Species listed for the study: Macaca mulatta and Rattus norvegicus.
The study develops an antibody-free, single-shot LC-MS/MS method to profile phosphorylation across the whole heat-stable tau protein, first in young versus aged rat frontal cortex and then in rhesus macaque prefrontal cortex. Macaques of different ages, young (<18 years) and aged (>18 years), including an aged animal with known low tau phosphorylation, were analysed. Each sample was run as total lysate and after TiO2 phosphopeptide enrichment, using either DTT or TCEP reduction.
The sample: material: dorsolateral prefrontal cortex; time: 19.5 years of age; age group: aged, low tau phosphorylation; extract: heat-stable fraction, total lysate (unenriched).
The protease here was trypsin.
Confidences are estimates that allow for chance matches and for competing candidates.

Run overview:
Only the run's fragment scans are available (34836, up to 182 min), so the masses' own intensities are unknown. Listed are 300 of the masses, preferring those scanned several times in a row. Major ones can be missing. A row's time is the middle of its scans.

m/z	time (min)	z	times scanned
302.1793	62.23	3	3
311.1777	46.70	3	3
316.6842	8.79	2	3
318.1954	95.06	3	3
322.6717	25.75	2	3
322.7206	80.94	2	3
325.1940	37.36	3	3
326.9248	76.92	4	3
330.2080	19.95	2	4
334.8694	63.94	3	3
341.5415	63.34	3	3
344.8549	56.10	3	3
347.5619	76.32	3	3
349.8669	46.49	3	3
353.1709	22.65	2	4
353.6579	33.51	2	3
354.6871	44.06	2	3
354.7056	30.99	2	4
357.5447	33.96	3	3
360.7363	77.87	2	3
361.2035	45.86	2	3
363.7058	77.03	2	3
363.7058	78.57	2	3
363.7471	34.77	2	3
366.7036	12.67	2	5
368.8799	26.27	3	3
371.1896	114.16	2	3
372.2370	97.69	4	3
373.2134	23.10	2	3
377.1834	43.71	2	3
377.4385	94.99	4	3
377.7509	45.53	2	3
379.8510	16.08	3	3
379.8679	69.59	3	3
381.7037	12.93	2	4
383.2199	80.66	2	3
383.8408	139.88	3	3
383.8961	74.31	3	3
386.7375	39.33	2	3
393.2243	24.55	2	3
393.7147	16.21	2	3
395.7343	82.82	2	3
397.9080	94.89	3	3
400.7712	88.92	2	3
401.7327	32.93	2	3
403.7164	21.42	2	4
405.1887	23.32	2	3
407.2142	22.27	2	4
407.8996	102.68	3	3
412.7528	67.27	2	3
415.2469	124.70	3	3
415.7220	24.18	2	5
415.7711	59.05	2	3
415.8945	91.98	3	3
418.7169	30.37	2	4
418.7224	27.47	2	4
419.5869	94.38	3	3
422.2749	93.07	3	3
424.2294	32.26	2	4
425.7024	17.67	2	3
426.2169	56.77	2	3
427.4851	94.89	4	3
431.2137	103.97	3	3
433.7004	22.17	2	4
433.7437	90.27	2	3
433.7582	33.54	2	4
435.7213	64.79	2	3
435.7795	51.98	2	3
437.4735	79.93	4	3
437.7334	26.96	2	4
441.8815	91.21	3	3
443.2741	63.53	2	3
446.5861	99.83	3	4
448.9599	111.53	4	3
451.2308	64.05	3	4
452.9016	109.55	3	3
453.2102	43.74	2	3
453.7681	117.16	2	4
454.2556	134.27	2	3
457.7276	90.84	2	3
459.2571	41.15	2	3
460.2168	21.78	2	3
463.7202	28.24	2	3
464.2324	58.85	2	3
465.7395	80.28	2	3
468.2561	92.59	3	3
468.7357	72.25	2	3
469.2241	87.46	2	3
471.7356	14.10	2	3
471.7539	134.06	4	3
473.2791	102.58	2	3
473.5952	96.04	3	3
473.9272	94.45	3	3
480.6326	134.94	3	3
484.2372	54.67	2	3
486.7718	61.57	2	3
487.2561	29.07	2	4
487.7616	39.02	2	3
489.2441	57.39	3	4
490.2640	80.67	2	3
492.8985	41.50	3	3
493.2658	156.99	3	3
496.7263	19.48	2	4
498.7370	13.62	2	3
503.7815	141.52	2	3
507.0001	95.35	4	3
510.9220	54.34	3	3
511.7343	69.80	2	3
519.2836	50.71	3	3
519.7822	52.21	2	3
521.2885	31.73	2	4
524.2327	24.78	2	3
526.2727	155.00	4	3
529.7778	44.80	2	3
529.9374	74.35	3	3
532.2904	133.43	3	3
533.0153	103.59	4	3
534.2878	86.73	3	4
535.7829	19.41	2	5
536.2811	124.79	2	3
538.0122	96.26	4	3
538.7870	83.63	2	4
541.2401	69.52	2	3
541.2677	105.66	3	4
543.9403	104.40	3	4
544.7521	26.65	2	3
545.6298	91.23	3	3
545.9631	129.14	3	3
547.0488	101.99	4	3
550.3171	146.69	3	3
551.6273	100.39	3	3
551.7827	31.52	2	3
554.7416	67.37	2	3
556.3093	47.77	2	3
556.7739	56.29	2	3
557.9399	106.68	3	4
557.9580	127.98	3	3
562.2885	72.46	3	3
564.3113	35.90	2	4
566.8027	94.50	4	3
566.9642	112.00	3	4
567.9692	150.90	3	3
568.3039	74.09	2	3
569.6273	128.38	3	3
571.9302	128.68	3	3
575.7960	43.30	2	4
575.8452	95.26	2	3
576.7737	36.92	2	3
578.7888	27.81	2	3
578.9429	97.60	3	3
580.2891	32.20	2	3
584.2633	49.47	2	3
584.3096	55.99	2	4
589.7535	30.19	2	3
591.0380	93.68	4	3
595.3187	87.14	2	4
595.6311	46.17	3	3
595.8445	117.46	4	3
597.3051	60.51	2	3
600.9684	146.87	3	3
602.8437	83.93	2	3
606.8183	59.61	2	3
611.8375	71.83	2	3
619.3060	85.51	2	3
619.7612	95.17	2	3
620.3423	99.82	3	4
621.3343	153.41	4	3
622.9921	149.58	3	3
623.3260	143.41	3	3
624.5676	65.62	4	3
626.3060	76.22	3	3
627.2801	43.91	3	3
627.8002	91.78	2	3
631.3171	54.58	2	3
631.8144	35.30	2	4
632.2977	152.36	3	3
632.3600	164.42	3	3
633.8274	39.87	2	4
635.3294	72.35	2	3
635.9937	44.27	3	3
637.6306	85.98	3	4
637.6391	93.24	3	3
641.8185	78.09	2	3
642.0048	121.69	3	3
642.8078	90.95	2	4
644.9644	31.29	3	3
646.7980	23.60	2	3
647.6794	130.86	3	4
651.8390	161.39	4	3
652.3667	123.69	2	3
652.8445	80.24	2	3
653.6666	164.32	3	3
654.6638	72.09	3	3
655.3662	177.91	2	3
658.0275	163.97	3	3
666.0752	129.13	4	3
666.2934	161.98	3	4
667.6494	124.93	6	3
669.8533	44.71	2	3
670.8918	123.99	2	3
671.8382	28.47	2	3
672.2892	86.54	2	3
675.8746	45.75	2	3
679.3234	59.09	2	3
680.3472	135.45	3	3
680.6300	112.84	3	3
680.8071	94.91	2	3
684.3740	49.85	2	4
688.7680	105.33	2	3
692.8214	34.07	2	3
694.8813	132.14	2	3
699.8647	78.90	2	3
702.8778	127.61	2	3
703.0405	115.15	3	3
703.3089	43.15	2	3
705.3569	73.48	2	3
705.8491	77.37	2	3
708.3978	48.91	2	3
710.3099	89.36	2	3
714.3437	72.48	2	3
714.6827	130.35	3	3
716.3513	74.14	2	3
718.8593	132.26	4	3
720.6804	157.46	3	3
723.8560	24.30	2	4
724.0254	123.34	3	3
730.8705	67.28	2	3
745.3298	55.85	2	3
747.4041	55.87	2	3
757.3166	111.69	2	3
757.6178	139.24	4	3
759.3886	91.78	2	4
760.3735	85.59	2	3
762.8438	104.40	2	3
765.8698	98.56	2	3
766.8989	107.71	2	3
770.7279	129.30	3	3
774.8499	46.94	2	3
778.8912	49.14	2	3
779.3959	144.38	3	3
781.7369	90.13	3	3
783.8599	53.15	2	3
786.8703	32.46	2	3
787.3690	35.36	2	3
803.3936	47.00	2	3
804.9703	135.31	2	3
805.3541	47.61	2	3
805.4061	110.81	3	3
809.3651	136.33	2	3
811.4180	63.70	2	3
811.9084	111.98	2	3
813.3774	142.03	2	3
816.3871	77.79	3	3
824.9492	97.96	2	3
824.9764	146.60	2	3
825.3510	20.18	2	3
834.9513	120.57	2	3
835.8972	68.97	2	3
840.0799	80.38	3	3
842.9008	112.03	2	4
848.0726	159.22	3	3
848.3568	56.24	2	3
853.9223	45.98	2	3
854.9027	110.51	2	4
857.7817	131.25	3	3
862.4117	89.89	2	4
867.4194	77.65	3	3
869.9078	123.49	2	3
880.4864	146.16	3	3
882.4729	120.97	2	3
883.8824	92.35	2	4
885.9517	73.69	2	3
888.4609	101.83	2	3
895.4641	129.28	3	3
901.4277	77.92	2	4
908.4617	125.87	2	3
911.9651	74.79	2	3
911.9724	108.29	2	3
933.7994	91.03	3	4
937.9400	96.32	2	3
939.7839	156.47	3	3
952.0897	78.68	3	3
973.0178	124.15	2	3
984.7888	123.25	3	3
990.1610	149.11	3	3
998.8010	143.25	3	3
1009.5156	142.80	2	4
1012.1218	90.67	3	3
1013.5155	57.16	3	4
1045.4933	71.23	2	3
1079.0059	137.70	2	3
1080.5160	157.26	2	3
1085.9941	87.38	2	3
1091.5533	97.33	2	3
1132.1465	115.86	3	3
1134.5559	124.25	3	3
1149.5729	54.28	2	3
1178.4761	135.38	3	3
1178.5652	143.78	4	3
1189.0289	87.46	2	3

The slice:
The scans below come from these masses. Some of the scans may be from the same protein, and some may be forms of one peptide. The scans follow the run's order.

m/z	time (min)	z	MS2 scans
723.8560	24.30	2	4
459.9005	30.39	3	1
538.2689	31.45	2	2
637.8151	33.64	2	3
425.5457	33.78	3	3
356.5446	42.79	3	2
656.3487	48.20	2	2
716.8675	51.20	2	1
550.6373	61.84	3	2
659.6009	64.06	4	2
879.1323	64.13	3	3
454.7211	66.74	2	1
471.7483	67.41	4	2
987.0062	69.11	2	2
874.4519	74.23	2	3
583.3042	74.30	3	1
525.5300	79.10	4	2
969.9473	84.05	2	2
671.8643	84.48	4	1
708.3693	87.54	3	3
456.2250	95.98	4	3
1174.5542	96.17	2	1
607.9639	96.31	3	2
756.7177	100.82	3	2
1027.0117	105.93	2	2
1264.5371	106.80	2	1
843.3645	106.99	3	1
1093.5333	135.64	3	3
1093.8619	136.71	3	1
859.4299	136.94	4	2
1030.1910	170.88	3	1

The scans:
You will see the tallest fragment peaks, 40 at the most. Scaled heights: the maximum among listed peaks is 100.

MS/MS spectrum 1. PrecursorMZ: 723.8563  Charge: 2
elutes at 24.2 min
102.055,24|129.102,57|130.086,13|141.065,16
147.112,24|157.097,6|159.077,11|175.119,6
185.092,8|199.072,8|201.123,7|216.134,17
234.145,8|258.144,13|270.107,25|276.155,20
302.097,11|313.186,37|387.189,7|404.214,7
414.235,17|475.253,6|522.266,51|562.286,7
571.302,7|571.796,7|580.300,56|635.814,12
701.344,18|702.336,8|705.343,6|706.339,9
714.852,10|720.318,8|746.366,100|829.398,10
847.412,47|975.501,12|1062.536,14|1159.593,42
Ions assigned:
147.112 y1 +K
276.155 y2 +E
404.214 y3 +Q
475.253 y4 +A
562.286 y5 +S
746.366 y7 +PS
847.412 y8 +T
975.501 y9 +K
1062.536 y10 +S
1159.593 y11 +P
580.300 y11^2+
159.077 b2 +AS
701.344 b7
129.102 y1-18
130.086 y1-17
258.144 y2-18
387.189 y3-17
829.398 y8-18
635.814 y12-18^2+
141.065 b2-18
270.107 b3-18
714.852 precursor-18^2+
157.097 PS-28 internal
185.092 PS internal
216.134 SK internal
313.186 PSK internal
414.235 PSKT internal
102.055 imm E
First choice: ASEPSKTPSSAQEK - 0.99
Protein: Bassoon presynaptic cytomatrix protein (BSN, F7G7A7)

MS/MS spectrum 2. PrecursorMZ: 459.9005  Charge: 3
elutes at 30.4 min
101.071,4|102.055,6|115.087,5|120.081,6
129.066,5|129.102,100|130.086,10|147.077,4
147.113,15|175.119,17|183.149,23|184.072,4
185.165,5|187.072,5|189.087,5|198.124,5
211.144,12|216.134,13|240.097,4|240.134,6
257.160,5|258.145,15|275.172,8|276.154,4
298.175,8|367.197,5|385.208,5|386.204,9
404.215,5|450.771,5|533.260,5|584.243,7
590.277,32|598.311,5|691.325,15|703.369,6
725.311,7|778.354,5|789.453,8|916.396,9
Ions assigned:
147.113 y1 +K
275.172 y2 +Q
404.215 y3 +E
533.260 y4 +E
590.277 y5 +G
691.325 y6 +T
778.354 y7 +S
216.134 b2 +SK
129.102 y1-18
130.086 y1-17
257.160 y2-18
258.145 y2-17
386.204 y3-18
198.124 b2-18
298.175 PLS internal
385.208 PLSS internal
101.071 imm Q
102.055 imm E
First choice: SKPLSSSTGEEQK - 0.99
Protein: Bassoon presynaptic cytomatrix protein (BSN, F7G7A7)

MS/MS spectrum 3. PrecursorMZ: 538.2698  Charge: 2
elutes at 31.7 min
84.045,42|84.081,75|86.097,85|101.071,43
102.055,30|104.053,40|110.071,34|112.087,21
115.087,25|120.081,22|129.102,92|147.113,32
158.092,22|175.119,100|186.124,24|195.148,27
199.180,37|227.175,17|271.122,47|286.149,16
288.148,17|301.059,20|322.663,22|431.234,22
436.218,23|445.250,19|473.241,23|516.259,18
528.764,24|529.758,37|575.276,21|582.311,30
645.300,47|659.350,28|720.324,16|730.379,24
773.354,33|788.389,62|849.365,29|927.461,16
Ions assigned:
175.119 y1 +R
431.234 y3 +QQ
659.350 y5 +VE
788.389 y6 +E
288.148 b2 +MR
516.259 b4 +EV
645.300 b5 +E
773.354 b6 +Q
158.092 y1-17
286.149 y2-17
927.461 y7-17
271.122 b2-17
529.758 precursor-17^2+
84.045 imm E-18
101.071 imm Q
102.055 imm E
104.053 imm M
112.087 imm R-17
First choice: MREVEQQR - 0.99
Protein: Bassoon presynaptic cytomatrix protein (BSN, F7G7A7)

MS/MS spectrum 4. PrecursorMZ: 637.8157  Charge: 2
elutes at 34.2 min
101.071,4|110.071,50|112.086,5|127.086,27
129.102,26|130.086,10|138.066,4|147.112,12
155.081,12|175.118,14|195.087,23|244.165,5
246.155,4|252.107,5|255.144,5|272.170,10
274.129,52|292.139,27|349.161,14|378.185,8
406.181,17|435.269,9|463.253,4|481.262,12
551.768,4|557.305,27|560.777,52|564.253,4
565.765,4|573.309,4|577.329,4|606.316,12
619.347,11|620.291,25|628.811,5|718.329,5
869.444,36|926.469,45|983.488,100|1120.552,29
Ions assigned:
175.118 y1 +R
272.170 y2 +P
557.305 y5 +PTS
869.444 y8 +PSQ
926.469 y9 +G
983.488 y10 +G
1120.552 y11 +H
560.777 y11^2+
155.081 b2 +GP
292.139 b3 +H
349.161 b4 +G
406.181 b5 +G
718.329 b8 +PSQ
255.144 y2-17
378.185 y7-17^2+
551.768 y11-18^2+
274.129 b3-18
127.086 a2
628.811 precursor-18^2+
195.087 HG internal
252.107 HGG internal
101.071 imm Q
110.071 imm H
112.086 imm R-17
First choice: GPHGGPSQPTSPR - 0.99
Protein: Bassoon presynaptic cytomatrix protein (BSN, F7G7A7)

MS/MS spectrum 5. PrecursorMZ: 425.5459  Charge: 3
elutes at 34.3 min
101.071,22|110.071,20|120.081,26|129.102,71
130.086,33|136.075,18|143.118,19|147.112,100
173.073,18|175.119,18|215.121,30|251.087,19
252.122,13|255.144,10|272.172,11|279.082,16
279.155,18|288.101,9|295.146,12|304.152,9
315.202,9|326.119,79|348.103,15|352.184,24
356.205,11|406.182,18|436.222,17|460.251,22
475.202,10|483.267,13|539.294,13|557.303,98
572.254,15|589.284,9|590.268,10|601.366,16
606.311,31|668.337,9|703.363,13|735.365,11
Same neutral mass as scan 4, at another charge and at about the same time. The peaks in common include scan 4's b5, y1, y2 and y5.
Ions assigned:
175.119 y1 +R
272.172 y2 +P
460.251 y4 +TS
557.303 y5 +P
279.155 y5^2+
406.182 b5
252.122 b6^2+ +P
590.268 b7 +S
255.144 y2-17
539.294 y5-18
668.337 y6-17
572.254 b7-18
101.071 imm Q
110.071 imm H
First choice: GPHGGPSQPTSPR - 0.99
Protein: Bassoon presynaptic cytomatrix protein (BSN, F7G7A7)

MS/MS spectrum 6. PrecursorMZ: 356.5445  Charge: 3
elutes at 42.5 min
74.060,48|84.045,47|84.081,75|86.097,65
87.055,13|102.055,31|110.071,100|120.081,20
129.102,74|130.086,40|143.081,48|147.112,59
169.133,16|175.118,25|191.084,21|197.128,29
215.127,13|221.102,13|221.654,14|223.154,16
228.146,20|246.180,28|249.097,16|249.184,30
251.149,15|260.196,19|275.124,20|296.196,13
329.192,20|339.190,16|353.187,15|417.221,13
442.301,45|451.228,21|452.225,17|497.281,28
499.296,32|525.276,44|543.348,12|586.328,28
Ions assigned:
147.112 y1 +K
74.060 y1^2+
246.180 y2 +V
442.301 y4 +PV
221.654 y4^2+
543.348 y5 +T
228.146 b2 +RA
525.276 b5 +EPA
129.102 y1-18
130.086 y1-17
353.187 b7-18^2+
329.192 a3
497.281 a5
296.196 PVV internal
84.045 imm E-18
84.081 imm K-17
102.055 imm E
First choice: RAEPATPVVK - 0.99
Protein: Bassoon presynaptic cytomatrix protein (BSN, F7G7A7)

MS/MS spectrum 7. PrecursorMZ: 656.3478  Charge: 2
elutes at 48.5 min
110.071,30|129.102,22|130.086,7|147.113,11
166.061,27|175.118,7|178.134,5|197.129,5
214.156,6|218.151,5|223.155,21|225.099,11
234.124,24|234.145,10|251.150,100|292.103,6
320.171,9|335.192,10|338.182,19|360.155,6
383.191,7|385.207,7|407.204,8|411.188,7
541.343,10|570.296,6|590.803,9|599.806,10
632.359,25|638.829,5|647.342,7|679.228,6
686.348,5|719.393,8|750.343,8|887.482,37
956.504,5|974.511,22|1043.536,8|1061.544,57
Ions assigned:
147.113 y1 +K
234.145 y2 +S
335.192 y3 +T
632.359 y6 +PSL
719.393 y7 +S
887.482 y9 +PA
974.511 y10 +S
1061.544 y11 +S
599.806 y12^2+ +H
251.150 b2 +LH
338.182 b3 +S
129.102 y1-18
130.086 y1-17
956.504 y10-18
1043.536 y11-18
590.803 y12-18^2+
320.171 b3-18
407.204 b4-18
223.155 a2
647.342 precursor-18^2+
225.099 HS internal
385.207 SPSL internal
110.071 imm H
First choice: LHSSPASPSLTSK - 0.99
Protein: Bassoon presynaptic cytomatrix protein (BSN, F7G7A7)

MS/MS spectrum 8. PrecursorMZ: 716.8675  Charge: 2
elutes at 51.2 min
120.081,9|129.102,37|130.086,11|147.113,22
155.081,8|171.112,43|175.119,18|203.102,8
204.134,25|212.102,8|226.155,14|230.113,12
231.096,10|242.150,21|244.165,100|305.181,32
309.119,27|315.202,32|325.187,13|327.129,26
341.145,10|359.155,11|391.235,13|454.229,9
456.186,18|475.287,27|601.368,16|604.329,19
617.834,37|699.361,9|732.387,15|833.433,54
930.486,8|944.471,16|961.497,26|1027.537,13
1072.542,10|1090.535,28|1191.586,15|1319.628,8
Ions assigned:
147.113 y1 +K
204.134 y2 +G
305.181 y3 +T
475.287 y5 +GL
604.329 y6 +E
732.387 y7 +Q
833.433 y8 +T
961.497 y9 +Q
1090.535 y10 +E
1191.586 y11 +T
171.112 b2 +LG
242.150 b3 +A
129.102 y1-18
130.086 y1-17
944.471 y9-17
325.187 b4-18
454.229 b5-18
203.102 TE-28 internal
212.102 QT-18 internal
230.113 QT internal
231.096 TE internal
341.145 TEQ-18 internal
359.155 TEQ internal
First choice: LGATEQTQEGLTGK - 0.99
Protein: Bassoon presynaptic cytomatrix protein (BSN, F7G7A7)

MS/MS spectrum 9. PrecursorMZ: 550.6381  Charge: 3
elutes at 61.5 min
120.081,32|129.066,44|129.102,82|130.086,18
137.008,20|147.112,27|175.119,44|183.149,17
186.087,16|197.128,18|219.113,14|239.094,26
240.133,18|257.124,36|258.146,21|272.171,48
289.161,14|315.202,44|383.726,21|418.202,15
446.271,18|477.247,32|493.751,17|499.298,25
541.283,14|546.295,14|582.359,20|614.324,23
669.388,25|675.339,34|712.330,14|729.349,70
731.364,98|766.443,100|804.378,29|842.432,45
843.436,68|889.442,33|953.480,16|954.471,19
Ions assigned:
147.112 y1 +K
315.202 y3 +PA
582.359 y6 +GPL
669.388 y7 +S
766.443 y8 +P
383.726 y8^2+
129.102 y1-18
130.086 y1-17
240.133 b2-17
120.081 b2-18^2+
First choice: QKGSQGLGQPSGPLPAK - 0.90
Protein: Bassoon presynaptic cytomatrix protein (BSN, F7G7A7)
Probably mixed in: RLASTSDIEEKENR (3+, m/z 549.95): y1 175.119, y2 289.161, y3 418.202, y4 546.295, y5 675.339, b7 731.364, y6 804.378

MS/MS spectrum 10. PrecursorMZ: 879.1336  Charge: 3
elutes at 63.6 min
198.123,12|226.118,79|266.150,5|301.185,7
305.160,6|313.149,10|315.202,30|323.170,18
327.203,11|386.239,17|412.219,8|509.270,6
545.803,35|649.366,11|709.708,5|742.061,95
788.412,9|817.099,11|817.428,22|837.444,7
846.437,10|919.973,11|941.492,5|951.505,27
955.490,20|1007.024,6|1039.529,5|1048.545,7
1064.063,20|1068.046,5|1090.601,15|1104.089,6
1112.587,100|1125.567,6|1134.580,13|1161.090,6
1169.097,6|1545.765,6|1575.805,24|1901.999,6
Ions assigned:
315.202 y3 +PAK
386.239 y4 +A
837.444 y9
1090.601 y11 +PR
545.803 y11^2+
1575.805 y16
788.412 y16^2+
1901.999 y19 +PTK
951.505 y19^2+
1064.063 y21^2+ +PQ
1112.587 y22^2+ +P
817.099 y24^3+ +PQ
412.219 b4
509.270 b5 +P
1125.567 b22^2+
1161.090 b23^2+ +A
1007.024 y20-17^2+
266.150 b3-18
198.123 PQ-28 internal
226.118 PQ internal
313.149 SPQ internal
323.170 PQP internal
327.203 PTK internal
649.366 PPQPTK internal
817.428 y24^3+ M+1
First choice: VSPQPPQPTKPSTAEPRPPAGEAPAK - 0.90
Protein: Bassoon presynaptic cytomatrix protein (BSN, F7G7A7)

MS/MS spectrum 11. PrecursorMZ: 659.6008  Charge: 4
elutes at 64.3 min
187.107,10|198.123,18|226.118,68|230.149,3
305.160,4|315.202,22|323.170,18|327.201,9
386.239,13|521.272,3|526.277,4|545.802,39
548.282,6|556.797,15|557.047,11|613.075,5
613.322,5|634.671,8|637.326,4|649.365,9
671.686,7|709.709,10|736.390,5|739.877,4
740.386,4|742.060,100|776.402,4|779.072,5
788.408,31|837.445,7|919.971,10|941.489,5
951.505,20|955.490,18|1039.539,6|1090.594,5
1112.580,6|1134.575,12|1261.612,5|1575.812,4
The same neutral mass as scan 10, in a different charge state. The peaks in common include scan 10's y4, y9, y11, y11^2+, y16, y16^2+, y19^2+ and y22^2+.
Ions assigned:
315.202 y3 +PAK
386.239 y4 +A
740.386 y8
837.445 y9 +P
1090.594 y11 +PR
545.802 y11^2+
739.877 y15^2+
1575.812 y16 +P
788.408 y16^2+
951.505 y19^2+ +PTK
634.671 y19^3+
709.709 y21^3+ +PQ
1112.580 y22^2+ +P
742.060 y22^3+
613.075 y24^4+ +PQ
187.107 b2 +VS
637.326 y13-17^2+
198.123 PQ-28 internal
226.118 PQ internal
230.149 TK internal
323.170 PQP internal
327.201 PTK internal
521.272 PPQPT internal
548.282 PQPPQ internal
649.365 PPQPTK internal
613.322 y24^4+ M+1
First choice: VSPQPPQPTKPSTAEPRPPAGEAPAK - 0.90
Protein: Bassoon presynaptic cytomatrix protein (BSN, F7G7A7)

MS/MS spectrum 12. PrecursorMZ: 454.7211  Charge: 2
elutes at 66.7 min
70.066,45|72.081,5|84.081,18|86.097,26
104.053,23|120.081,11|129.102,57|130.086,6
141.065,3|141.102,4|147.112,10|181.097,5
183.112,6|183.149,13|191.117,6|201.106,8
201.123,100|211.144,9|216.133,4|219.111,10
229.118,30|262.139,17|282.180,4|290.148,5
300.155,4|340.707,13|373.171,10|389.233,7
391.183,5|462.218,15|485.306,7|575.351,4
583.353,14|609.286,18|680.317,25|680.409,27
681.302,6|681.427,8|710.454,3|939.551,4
Ions assigned:
147.112 y1 +K
262.139 y2 +D
391.183 y3 +E
462.218 y4 +A
609.286 y5 +F
680.317 y6 +A
229.118 b2 +DL
300.155 b3 +A
129.102 y1-18
130.086 y1-17
373.171 y3-18
201.123 a2
191.117 AF-28 internal
219.111 AF internal
290.148 AFA internal
84.081 imm K-17
86.097 imm L/I
120.081 imm F
First choice: DLAFAEDK - 0.99
Protein: Bassoon presynaptic cytomatrix protein (BSN, F7G7A7)

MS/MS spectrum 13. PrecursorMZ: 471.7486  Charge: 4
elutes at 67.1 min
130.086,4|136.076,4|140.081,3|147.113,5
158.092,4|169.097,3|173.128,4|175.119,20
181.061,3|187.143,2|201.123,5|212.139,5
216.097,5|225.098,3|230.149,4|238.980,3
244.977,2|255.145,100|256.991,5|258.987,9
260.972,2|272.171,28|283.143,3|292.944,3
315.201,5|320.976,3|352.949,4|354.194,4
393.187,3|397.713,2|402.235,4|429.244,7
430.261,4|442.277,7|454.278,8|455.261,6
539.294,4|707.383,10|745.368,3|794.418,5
Ions assigned:
147.113 y1 +K
315.201 y3 +PA
402.235 y4 +S
539.294 y5 +H
707.383 y7 +PA
354.194 y7^2+
794.418 y8 +S
397.713 y8^2+
216.097 b2 +SQ
130.086 y1-17
201.123 y2-17
First choice: SQQQLHSPALSPAHSPAK - 0.90
Protein: Bassoon presynaptic cytomatrix protein (BSN, F7G7A7)

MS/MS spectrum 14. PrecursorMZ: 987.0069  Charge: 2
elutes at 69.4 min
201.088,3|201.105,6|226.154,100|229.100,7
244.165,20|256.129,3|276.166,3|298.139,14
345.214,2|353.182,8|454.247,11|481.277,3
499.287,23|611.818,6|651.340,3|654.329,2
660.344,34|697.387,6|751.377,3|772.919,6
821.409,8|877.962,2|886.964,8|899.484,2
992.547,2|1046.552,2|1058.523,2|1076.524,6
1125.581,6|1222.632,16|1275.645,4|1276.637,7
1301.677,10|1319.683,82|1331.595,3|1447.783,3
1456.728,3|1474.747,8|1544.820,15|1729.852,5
Ions assigned:
244.165 y2 +PK
345.214 y3 +T
499.287 y5 +PG
697.387 y7 +PT
899.484 y9 +TT
1125.581 y11 +PE
1222.632 y12 +P
611.818 y12^2+
1319.683 y13 +P
660.344 y13^2+
1447.783 y14 +K
1544.820 y15 +P
772.919 y15^2+
886.964 y17^2+ +PM
201.088 b2 +AE
298.139 b3 +P
654.329 b6 +MPK
751.377 b7 +P
1276.637 b12
1729.852 b17
226.154 y2-18
481.277 y5-18
1301.677 y13-18
651.340 y13-18^2+
877.962 y17-18^2+
1456.728 b14-18
201.105 PM-28 internal
229.100 PM internal
256.129 TPG internal
353.182 PTPG internal
454.247 PMPK internal
First choice: AEPMPKPPPETTPTPGTPK - 0.99
Protein: Bassoon presynaptic cytomatrix protein (BSN, F7G7A7)

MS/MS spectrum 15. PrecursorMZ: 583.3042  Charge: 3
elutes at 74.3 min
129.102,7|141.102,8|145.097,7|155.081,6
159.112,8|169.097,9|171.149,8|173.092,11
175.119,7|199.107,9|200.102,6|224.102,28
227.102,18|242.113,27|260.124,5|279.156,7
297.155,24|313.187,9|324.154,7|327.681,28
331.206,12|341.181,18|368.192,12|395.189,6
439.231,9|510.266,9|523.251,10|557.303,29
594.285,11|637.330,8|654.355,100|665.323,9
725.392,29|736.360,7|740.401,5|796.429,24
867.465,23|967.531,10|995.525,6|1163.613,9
Ions assigned:
175.119 y1 +R
331.206 y3 +VG
557.303 y5 +PE
279.156 y5^2+
654.355 y6 +P
327.681 y6^2+
725.392 y7 +A
796.429 y8 +A
867.465 y9 +A
995.525 y10 +Q
1163.613 y12 +PA
173.092 b2 +AT
260.124 b3 +S
637.330 y6-17
155.081 b2-18
242.113 b3-18
341.181 b4-18
145.097 a2
141.102 PA-28 internal
169.097 PA internal
199.107 PE-28 internal
200.102 AQ internal
227.102 PE internal
297.155 PAQ internal
324.154 PEP internal
368.192 PAQA internal
395.189 PEPA internal
439.231 PAQAA internal
510.266 PAQAAA internal
523.251 PEPAQ internal
594.285 PEPAQA internal
First choice: ATSVPEPAQAAAPPEVGR - 0.99
Protein: Bassoon presynaptic cytomatrix protein (BSN, F7G7A7)

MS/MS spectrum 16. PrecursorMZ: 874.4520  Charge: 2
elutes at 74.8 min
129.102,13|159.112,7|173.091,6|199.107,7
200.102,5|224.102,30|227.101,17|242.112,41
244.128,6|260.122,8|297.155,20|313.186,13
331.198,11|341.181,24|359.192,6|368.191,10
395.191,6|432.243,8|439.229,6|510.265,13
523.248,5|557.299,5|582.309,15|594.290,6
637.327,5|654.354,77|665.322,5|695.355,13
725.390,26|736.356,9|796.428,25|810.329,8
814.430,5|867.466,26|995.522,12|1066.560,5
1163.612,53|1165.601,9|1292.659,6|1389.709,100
The same neutral mass as scan 15, in a different charge state and at about the same time. The peaks in common include that scan's b3, y5, y6, y7, y8, y9, y10 and y12.
Ions assigned:
557.299 y5
654.354 y6 +P
725.390 y7 +A
796.428 y8 +A
867.466 y9 +A
995.522 y10 +Q
1066.560 y11 +A
1163.612 y12 +P
582.309 y12^2+
1292.659 y13 +E
1389.709 y14 +P
695.355 y14^2+
173.091 b2 +AT
260.122 b3 +S
359.192 b4 +V
637.327 y6-17
242.112 b3-18
341.181 b4-18
331.198 a4
199.107 PE-28 internal
200.102 AQ internal
227.101 PE internal
297.155 PAQ internal
368.191 PAQA internal
395.191 PEPA internal
439.229 PAQAA internal
510.265 PAQAAA internal
523.248 PEPAQ internal
First choice: ATSVPEPAQAAAPPEVGR - 0.99
Protein: Bassoon presynaptic cytomatrix protein (BSN, F7G7A7)

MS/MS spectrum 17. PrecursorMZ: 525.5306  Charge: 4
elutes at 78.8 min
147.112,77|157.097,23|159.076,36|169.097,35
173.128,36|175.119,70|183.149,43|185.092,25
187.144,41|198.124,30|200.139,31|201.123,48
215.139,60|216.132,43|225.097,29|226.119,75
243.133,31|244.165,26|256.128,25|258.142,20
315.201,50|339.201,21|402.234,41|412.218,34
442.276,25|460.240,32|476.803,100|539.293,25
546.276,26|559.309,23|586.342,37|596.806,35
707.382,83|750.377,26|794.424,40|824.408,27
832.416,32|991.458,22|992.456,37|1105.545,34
Compared with scan 13, the neutral mass is about 215.13 Da heavier. Recurring here: that scan's y1, y3, y4, y5 and y7.
Ions assigned:
147.112 y1 +K
315.201 y3 +PA
402.234 y4 +S
539.293 y5 +H
707.382 y7 +PA
216.132 b2 +SK
596.806 b11^2+
200.139 y2-18
201.123 y2-17
198.124 b2-18
460.240 b8-18^2+
256.128 SPA internal
First choice: SKSQQQLHSPALSPAHSPAK - 0.90
Protein: Bassoon presynaptic cytomatrix protein (BSN, F7G7A7)

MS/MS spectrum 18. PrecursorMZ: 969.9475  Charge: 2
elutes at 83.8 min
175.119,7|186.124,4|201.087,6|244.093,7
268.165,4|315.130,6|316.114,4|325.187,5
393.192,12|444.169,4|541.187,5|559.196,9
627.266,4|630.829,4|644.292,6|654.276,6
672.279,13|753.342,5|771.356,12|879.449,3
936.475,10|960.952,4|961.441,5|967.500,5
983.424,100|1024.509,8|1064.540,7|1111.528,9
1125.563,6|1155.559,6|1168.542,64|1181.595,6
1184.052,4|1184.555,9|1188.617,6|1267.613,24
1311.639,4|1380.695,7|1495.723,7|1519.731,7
Ions assigned:
175.119 y1 +R
393.192 y3 +MS
983.424 y8
1111.528 y9 +K
1168.542 y10 +G
1267.613 y11 +V
1380.695 y12 +L
1495.723 y13 +D
244.093 b3 +GGE
315.130 b4 +A
444.169 b5 +E
559.196 b6 +D
672.279 b7 +L
771.356 b8 +V
541.187 b6-18
654.276 b7-18
753.342 b8-18
644.292 a7
960.952 precursor-18^2+
961.441 precursor-17^2+
186.124 GK internal
201.087 EA internal
316.114 AED internal
First choice: GGEAEDLVGKPYSQDMSR - 0.99
Protein: Bassoon presynaptic cytomatrix protein (BSN, F7G7A7)

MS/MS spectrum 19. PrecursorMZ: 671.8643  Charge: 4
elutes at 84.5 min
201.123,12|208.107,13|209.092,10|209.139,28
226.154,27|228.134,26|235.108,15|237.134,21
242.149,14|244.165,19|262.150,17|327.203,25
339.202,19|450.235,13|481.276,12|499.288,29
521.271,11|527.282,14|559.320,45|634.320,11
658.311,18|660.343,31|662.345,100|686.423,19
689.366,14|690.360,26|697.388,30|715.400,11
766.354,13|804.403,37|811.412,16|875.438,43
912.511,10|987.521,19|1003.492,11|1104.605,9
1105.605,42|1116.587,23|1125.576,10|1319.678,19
Compared with scan 14, this peptide measures about 711.43 Da heavier. Recurring here: scan 14's y2, y5, y7, y11, y13 and y13^2+. Moved by the same mass: that scan's b2 to 912.511 (b9 here).
Ions assigned:
244.165 y2 +PK
499.288 y5 +PGT
697.388 y7 +PT
1125.576 y11
1319.678 y13 +PP
660.343 y13^2+
242.149 b5^2+
912.511 b9
226.154 y2-18
327.203 y3-18
481.276 y5-18
527.282 PTKAE internal
First choice: KTGVPTKAEPMPKPPPETTPTPGTPK - 0.90
Protein: Bassoon presynaptic cytomatrix protein (BSN, F7G7A7)

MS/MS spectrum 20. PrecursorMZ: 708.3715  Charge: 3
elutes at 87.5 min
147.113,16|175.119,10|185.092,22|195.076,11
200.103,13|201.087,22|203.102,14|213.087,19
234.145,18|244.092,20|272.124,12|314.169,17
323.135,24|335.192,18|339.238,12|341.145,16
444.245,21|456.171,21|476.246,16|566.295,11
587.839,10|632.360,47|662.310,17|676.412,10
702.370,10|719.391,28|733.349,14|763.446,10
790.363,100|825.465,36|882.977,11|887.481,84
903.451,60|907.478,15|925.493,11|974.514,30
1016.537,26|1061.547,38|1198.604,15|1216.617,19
Against scan 7, this peptide measures about 811.41 Da heavier. The peaks in common include scan 7's y1, y2, y3, y6, y7, y9, y10 and y11.
Ions assigned:
147.113 y1 +K
234.145 y2 +S
335.192 y3 +T
632.360 y6 +PSL
719.391 y7 +S
887.481 y9 +PA
444.245 y9^2+
974.514 y10 +S
1061.547 y11 +S
1198.604 y12 +H
825.465 y16^2+
882.977 y17^2+ +D
925.493 b8
213.087 b2-18
341.145 b3-18
456.171 b4-18
907.478 b8-18
566.295 b10-18^2+
203.102 a2
702.370 precursor-18^3+
185.092 SP internal
244.092 QD internal
272.124 SSP internal
339.238 PLK internal
676.412 PLKLHS internal
First choice: ETQDPLKLHSSPASPSLTSK - 0.99
Protein: Bassoon presynaptic cytomatrix protein (BSN, F7G7A7)

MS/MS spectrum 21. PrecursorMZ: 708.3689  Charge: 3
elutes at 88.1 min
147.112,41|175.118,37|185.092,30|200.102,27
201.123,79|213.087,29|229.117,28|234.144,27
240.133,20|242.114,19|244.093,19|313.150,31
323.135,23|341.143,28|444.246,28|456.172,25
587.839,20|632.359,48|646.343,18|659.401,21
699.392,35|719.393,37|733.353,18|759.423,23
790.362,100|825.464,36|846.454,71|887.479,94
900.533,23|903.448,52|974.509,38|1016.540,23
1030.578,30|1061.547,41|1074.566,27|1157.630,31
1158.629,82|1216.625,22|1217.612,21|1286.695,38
Same precursor as scan 20. Shared peaks include that scan's y2, y6, y7, y9, y9^2+, y10, y11 and y16^2+.
Ions assigned:
147.112 y1 +K
234.144 y2 +S
632.359 y6
719.393 y7 +S
887.479 y9 +PA
444.246 y9^2+
974.509 y10 +S
1061.547 y11 +S
825.464 y16^2+
213.087 b2-18
341.143 b3-18
456.172 b4-18
First choice: ETQDPLKLHSSPASPSLTSK - 0.90
Protein: Bassoon presynaptic cytomatrix protein (BSN, F7G7A7)

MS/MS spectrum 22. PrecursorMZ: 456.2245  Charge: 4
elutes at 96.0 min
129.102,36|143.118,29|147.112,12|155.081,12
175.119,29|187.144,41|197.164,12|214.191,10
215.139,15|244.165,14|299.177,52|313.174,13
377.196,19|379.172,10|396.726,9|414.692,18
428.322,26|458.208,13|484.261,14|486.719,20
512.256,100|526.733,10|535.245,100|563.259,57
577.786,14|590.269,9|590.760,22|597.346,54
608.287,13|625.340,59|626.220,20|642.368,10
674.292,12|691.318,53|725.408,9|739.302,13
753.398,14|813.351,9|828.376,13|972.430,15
Ions assigned:
175.119 y1 +R
377.196 y3 +MA
563.259 y5 +GE
691.318 y6 +Q
828.376 y7 +H
414.692 y7^2+
458.208 y8^2+ +S
972.430 y9 +G
486.719 y9^2+
535.245 y10^2+ +P
512.256 b6
625.340 b7 +L
313.174 b7^2+
753.398 b8 +Q
674.292 y6-17
526.733 y10-17^2+
590.269 y11-18^2+
590.760 y11-17^2+
484.261 a6
597.346 a7
725.408 a8
155.081 GP internal
379.172 PGSH internal
First choice: SRGPGGLQPGSHQGEMAR - 0.99
Protein: Bassoon presynaptic cytomatrix protein (BSN, F7G7A7)

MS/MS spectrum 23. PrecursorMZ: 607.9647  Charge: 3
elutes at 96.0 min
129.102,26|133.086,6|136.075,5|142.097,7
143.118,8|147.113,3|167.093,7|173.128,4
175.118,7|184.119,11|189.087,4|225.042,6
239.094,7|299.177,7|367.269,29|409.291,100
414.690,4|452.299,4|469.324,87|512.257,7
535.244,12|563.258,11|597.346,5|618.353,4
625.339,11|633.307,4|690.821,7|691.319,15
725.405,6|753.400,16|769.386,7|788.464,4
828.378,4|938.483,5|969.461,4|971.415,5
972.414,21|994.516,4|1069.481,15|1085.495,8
Same neutral mass as scan 22, in a different charge state and at about the same time. Shared peaks include that scan's b7, b8, y1, y5, y6, y7, y7^2+ and y10^2+.
Ions assigned:
175.118 y1 +R
563.258 y5
691.319 y6 +Q
828.378 y7 +H
414.690 y7^2+
1069.481 y10 +PGS
535.244 y10^2+
512.257 b6
625.339 b7 +L
753.400 b8 +Q
994.516 b11 +PGS
597.346 a7
725.405 a8
First choice: SRGPGGLQPGSHQGEMAR - 0.90
Protein: Bassoon presynaptic cytomatrix protein (BSN, F7G7A7)

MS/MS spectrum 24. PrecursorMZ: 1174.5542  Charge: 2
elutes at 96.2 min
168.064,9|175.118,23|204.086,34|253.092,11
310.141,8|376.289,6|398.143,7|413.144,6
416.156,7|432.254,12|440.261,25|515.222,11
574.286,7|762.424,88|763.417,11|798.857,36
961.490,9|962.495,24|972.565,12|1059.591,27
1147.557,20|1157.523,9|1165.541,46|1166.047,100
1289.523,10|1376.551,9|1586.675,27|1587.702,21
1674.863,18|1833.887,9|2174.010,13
Ions assigned:
175.118 y1 +R
440.261 y4 +PPA
762.424 y7 +PPQ
972.565 y9 +PL
1059.591 y10 +S
1833.887 y18
253.092 b2 +HD
416.156 b3 +Y
515.222 b4 +V
1289.523 b12
1376.551 b13 +S
1586.675 b15 +PL
2174.010 b21
398.143 b3-18
1165.541 precursor-18^2+
1166.047 precursor-17^2+
First choice: HDYVEDSSEGGLSPLPPQPPAR - 0.90
Protein: Bassoon presynaptic cytomatrix protein (BSN, F7G7A7)

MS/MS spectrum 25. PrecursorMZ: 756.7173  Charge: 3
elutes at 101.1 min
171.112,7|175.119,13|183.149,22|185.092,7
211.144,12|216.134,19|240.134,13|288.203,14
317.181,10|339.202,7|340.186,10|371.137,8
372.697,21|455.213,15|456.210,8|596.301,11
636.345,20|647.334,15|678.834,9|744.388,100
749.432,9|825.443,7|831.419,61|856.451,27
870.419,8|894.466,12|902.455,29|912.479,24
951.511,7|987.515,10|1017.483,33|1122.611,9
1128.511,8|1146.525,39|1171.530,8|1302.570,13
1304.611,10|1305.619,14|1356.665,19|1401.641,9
Ions assigned:
175.119 y1 +R
288.203 y2 +L
647.334 y5 +TEE
744.388 y6 +P
372.697 y6^2+
831.419 y7 +S
902.455 y8 +A
1017.483 y9 +D
1146.525 y10 +E
1356.665 y12 +PI
678.834 y12^2+
216.134 b2 +SK
317.181 b3 +T
825.443 b8
912.479 b9 +S
1122.611 b11 +PI
1128.511 y10-18
870.419 y16-18^2+
894.466 b9-18
183.149 PI-28 internal
185.092 PS internal
211.144 PI internal
340.186 PIE internal
455.213 PIED internal
596.301 PPSNLS internal
First choice: SKTPPSNLSPIEDASPTEELR - 0.99
Protein: Bassoon presynaptic cytomatrix protein (BSN, F7G7A7)

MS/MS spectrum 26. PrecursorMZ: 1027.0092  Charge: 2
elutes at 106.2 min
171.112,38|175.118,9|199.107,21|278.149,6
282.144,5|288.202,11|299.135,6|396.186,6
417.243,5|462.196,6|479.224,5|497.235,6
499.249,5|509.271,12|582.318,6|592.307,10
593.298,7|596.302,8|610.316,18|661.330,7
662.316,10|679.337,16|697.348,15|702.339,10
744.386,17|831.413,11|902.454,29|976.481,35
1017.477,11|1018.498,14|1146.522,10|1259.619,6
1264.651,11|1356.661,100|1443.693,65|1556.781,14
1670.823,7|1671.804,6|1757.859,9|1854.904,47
Against scan 25, this peptide measures about 215.13 Da lighter. Recurring here: scan 25's y1, y2, y6, y7, y8, y9, y10 and y12. Moved by the same mass: that scan's b8 to 610.316 (b6 here), b9 to 697.348 (b7 here).
Ions assigned:
175.118 y1 +R
288.202 y2 +L
417.243 y3 +E
744.386 y6 +PTE
831.413 y7 +S
902.454 y8 +A
1017.477 y9 +D
1146.522 y10 +E
1259.619 y11 +I
1356.661 y12 +P
1443.693 y13 +S
1556.781 y14 +L
1670.823 y15 +N
1757.859 y16 +S
1854.904 y17 +P
976.481 y18^2+ +P
199.107 b2 +TP
497.235 b5 +PSN
610.316 b6 +L
697.348 b7 +S
278.149 b3-18
479.224 b5-18
592.307 b6-18
679.337 b7-18
171.112 a2
582.318 a6
1018.498 precursor-17^2+
282.144 PPS internal
299.135 PSN internal
396.186 PPSN internal
499.249 PSNLS internal
509.271 PPSNL internal
596.302 PPSNLS internal
First choice: TPPSNLSPIEDASPTEELR - 0.99
Protein: Bassoon presynaptic cytomatrix protein (BSN, F7G7A7) (or a close relative)

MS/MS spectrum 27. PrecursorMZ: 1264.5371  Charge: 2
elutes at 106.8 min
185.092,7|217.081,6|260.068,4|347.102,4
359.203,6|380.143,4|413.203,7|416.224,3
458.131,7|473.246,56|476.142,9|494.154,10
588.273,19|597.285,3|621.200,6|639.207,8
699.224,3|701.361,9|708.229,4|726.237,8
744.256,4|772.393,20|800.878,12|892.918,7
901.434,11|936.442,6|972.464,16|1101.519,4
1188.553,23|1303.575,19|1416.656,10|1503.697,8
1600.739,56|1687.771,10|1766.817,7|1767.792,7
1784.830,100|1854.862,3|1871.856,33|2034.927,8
Ions assigned:
359.203 y3 +PSR
416.224 y4 +G
473.246 y5 +G
588.273 y6 +D
701.361 y7 +L
772.393 y8 +A
901.434 y9 +E
972.464 y10 +A
1101.519 y11 +E
1188.553 y12 +S
1303.575 y13 +D
1416.656 y14 +L
1503.697 y15 +S
1600.739 y16 +P
800.878 y16^2+
1687.771 y17 +S
1784.830 y18 +P
892.918 y18^2+
1871.856 y19 +S
936.442 y19^2+
2034.927 y20 +Y
494.154 b5
744.256 b7 +YS
1766.817 y18-18
1767.792 y18-17
260.068 b3-18
347.102 b4-18
476.142 b5-18
639.207 b6-18
726.237 b7-18
185.092 SP internal
217.081 SE internal
380.143 SEY internal
413.203 PSLD internal
597.285 PSPSLD internal
First choice: SSCSEYSPSPSLDSEAEALDGGPSR - 0.99
Protein: Bassoon presynaptic cytomatrix protein (BSN, F7G7A7)

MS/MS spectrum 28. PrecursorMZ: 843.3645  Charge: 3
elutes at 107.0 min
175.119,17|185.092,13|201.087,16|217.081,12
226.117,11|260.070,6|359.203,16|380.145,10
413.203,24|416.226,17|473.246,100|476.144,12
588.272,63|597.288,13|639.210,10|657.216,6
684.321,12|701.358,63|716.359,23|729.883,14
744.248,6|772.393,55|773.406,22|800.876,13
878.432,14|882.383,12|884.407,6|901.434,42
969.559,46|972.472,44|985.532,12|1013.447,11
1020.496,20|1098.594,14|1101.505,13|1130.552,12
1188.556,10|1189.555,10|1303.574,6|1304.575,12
Same neutral mass as scan 27, at another charge and at about the same time. Recurring here: scan 27's y7, y8, y9, y10, y11, y12, y13 and y16^2+.
Ions assigned:
175.119 y1 +R
359.203 y3 +PS
416.226 y4 +G
473.246 y5 +G
588.272 y6 +D
701.358 y7 +L
772.393 y8 +A
901.434 y9 +E
972.472 y10 +A
1101.505 y11 +E
1188.556 y12 +S
1303.574 y13 +D
800.876 y16^2+ +PSL
657.216 b6
744.248 b7 +S
884.407 y9-17
260.070 b3-18
476.144 b5-18
639.210 b6-18
185.092 SP internal
201.087 EA internal
217.081 SE internal
380.145 SEY internal
413.203 PSLD internal
597.288 PSPSLD internal
1189.555 y12 M+1
First choice: SSCSEYSPSPSLDSEAEALDGGPSR - 0.99
Protein: Bassoon presynaptic cytomatrix protein (BSN, F7G7A7)

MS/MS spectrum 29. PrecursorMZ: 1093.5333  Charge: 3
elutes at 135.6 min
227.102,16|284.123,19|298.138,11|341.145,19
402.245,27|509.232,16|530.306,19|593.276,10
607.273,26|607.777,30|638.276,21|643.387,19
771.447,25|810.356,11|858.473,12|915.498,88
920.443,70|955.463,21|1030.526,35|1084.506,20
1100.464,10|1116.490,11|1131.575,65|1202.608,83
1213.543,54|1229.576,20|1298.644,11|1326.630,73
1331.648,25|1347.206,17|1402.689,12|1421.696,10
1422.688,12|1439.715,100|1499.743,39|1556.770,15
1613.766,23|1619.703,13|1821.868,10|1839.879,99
Ions assigned:
402.245 y4
530.306 y5 +Q
643.387 y6 +L
771.447 y8 +GA
858.473 y9 +S
915.498 y10 +G
1030.526 y11 +D
1131.575 y12 +T
1202.608 y13 +A
1331.648 y14 +E
1402.689 y15 +A
1499.743 y16 +P
1556.770 y17 +G
1839.879 y20 +PEG
920.443 y20^2+
955.463 b9
1084.506 b10 +E
1213.543 b11 +E
607.273 b11^2+
1326.630 b12 +L
1439.715 b13 +L
1821.868 y20-18
1421.696 b13-18
1422.688 b13-17
227.102 PE internal
284.123 PEG internal
298.138 PAE internal
341.145 PEGG internal
509.232 PEGGPA internal
607.777 b11^2+ M+1
First choice: LPHNATTGYEELLPEGGPAEATDGSGALQGGLR - 0.99
Protein: Bassoon presynaptic cytomatrix protein (BSN, F7G7A7)

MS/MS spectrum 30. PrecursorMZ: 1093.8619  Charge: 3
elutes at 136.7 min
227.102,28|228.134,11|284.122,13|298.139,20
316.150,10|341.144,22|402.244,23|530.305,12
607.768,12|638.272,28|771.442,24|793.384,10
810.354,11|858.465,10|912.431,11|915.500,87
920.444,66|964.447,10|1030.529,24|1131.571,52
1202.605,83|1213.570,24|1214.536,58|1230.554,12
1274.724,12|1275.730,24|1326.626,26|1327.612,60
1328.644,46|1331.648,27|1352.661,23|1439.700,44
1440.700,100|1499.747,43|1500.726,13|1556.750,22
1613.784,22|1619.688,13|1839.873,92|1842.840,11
Compared with scan 29, the neutral mass is about 0.99 Da heavier. Shared peaks include scan 29's y11, y12, y13, y14, y16, y17, y20 and y20^2+. Moved by the same mass, divided by the ion's charge: that scan's b11 to 1214.536, b11^2+ to 607.768, b12 to 1327.612, b13 to 1440.700.
Ions assigned:
402.244 y4
530.305 y5 +Q
771.442 y8 +GAL
858.465 y9 +S
915.500 y10 +G
1030.529 y11 +D
1131.571 y12 +T
1202.605 y13 +A
1331.648 y14 +E
1499.747 y16 +PA
1556.750 y17 +G
1613.784 y18 +G
1839.873 y20 +PE
920.444 y20^2+
793.384 b8
1214.536 b11 +YEE
607.768 b11^2+
1327.612 b12 +L
1440.700 b13 +L
227.102 PE internal
228.134 GGL internal
284.122 PEG internal
298.139 PAE internal
341.144 PEGG internal
First choice: LPHN(+0.98)ATTGYEELLPEGGPAEATDGSGALQGGLR - 0.85
Protein: Bassoon presynaptic cytomatrix protein (BSN, F7G7A7)

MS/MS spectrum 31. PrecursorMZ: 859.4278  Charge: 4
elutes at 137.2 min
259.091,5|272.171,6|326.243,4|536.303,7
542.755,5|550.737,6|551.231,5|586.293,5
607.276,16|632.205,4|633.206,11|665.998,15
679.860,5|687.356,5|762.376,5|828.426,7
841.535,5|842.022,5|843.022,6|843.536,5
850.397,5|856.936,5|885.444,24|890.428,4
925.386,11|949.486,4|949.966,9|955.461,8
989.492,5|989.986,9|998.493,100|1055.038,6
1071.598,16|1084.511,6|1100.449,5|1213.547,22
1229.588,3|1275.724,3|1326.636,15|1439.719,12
Relative to scan 29, this peptide measures about 156.10 Da heavier. Shared peaks include that scan's b9, b10, b11, b11^2+, b12 and b13. Shifted by that mass, divided by the ion's charge: that scan's y10 to 1071.598 (y11 here), y20^2+ to 998.493 (y21^2+ here).
Ions assigned:
1071.598 y11
536.303 y11^2+
679.860 y14^2+ +ATD
828.426 y17^2+ +PAE
856.936 y18^2+ +G
885.444 y19^2+ +G
949.966 y20^2+ +E
998.493 y21^2+ +P
665.998 y21^3+
1055.038 y22^2+ +L
955.461 b9
1084.511 b10 +E
542.755 b10^2+
1213.547 b11 +E
607.276 b11^2+
1326.636 b12 +L
1439.719 b13 +L
890.428 b17^2+
989.492 y21-18^2+
989.986 y21-17^2+
259.091 EE internal
First choice: LPHNATTGYEELLPEGGPAEATDGSGALQGGLRR - 0.90
Protein: Bassoon presynaptic cytomatrix protein (BSN, F7G7A7)

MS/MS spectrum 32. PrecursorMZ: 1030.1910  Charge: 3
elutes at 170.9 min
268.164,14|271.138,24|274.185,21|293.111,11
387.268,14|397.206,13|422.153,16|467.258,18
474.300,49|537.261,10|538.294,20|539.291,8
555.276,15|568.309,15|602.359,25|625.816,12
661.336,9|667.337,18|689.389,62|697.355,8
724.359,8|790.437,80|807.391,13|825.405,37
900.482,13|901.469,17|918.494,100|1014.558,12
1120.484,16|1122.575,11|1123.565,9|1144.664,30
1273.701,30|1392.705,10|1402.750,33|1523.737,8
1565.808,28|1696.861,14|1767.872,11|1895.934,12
Ions assigned:
274.185 y2 +VR
387.268 y3 +I
474.300 y4 +S
602.359 y5 +Q
689.389 y6 +S
790.437 y7 +T
918.494 y8 +Q
1144.664 y10 +IL
1273.701 y11 +E
1402.750 y12 +E
1565.808 y13 +Y
1696.861 y14 +M
1767.872 y15 +A
1895.934 y17 +GA
271.138 b3 +AAQ
467.258 b5 +PV
538.294 b6 +A
667.337 b7 +E
724.359 b8 +G
825.405 b9 +T
1392.705 b16
1523.737 b17 +M
900.482 y8-18
901.469 y8-17
1014.558 y9-17
1123.565 y21-18^2+
807.391 b9-18
268.164 PVA internal
293.111 YE internal
397.206 PVAE internal
422.153 YEE internal
555.276 PVAEGT internal
First choice: AAQPVAEGTPASLGAAMYEEILQTSQSIVR - 0.99
Protein: Bassoon presynaptic cytomatrix protein (BSN, F7G7A7)

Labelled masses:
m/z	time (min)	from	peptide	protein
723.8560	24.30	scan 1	ASEPSKTPSSAQEK	BSN
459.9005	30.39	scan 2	SKPLSSSTGEEQK	BSN
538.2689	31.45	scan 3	MREVEQQR	BSN
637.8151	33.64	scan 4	GPHGGPSQPTSPR	BSN
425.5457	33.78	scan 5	GPHGGPSQPTSPR	BSN
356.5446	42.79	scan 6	RAEPATPVVK	BSN
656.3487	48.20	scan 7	LHSSPASPSLTSK	BSN
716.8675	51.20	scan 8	LGATEQTQEGLTGK	BSN
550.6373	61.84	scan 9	QKGSQGLGQPSGPLPAK	BSN
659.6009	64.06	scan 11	VSPQPPQPTKPSTAEPRPPAGEAPAK	BSN
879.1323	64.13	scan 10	VSPQPPQPTKPSTAEPRPPAGEAPAK	BSN
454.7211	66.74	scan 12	DLAFAEDK	BSN
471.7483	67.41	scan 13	SQQQLHSPALSPAHSPAK	BSN
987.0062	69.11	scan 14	AEPMPKPPPETTPTPGTPK	BSN
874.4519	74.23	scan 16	ATSVPEPAQAAAPPEVGR	BSN
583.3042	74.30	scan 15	ATSVPEPAQAAAPPEVGR	BSN
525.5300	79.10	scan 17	SKSQQQLHSPALSPAHSPAK	BSN
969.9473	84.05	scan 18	GGEAEDLVGKPYSQDMSR	BSN
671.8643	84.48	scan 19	KTGVPTKAEPMPKPPPETTPTPGTPK	BSN
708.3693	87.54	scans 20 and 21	ETQDPLKLHSSPASPSLTSK	BSN
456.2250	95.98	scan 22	SRGPGGLQPGSHQGEMAR	BSN
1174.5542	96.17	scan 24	HDYVEDSSEGGLSPLPPQPPAR	BSN
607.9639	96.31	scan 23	SRGPGGLQPGSHQGEMAR	BSN
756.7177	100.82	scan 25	SKTPPSNLSPIEDASPTEELR	BSN
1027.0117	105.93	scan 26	TPPSNLSPIEDASPTEELR	BSN (or a close relative)
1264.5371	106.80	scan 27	SSCSEYSPSPSLDSEAEALDGGPSR	BSN
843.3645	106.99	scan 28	SSCSEYSPSPSLDSEAEALDGGPSR	BSN
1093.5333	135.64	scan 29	LPHNATTGYEELLPEGGPAEATDGSGALQGGLR	BSN
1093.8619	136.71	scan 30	LPHN(+0.98)ATTGYEELLPEGGPAEATDGSGALQGGLR	BSN
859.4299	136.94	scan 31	LPHNATTGYEELLPEGGPAEATDGSGALQGGLRR	BSN
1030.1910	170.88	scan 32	AAQPVAEGTPASLGAAMYEEILQTSQSIVR	BSN

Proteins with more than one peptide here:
- Scans 1, 2, 3, 4, 5, 6, 7, 8, 9, 10, 11, 12, 13, 14, 15, 16, 17, 18, 19, 20, 21, 22, 23, 24, 25, 26, 27, 28, 29, 30, 31 and 32: 25 peptides of Bassoon presynaptic cytomatrix protein (BSN, F7G7A7). These scans cover residues 15-34, 45-106, 115-128, 334-350, 374-413, 420-429, 437-454, 526-538, 592-613, 677-710, 839-846, 870-890, 901-925, 990-1002, 1020-1049, 1057-1064 and 1129-1148 of its 3722 residues. 1 of the peptides could also come from a close relative.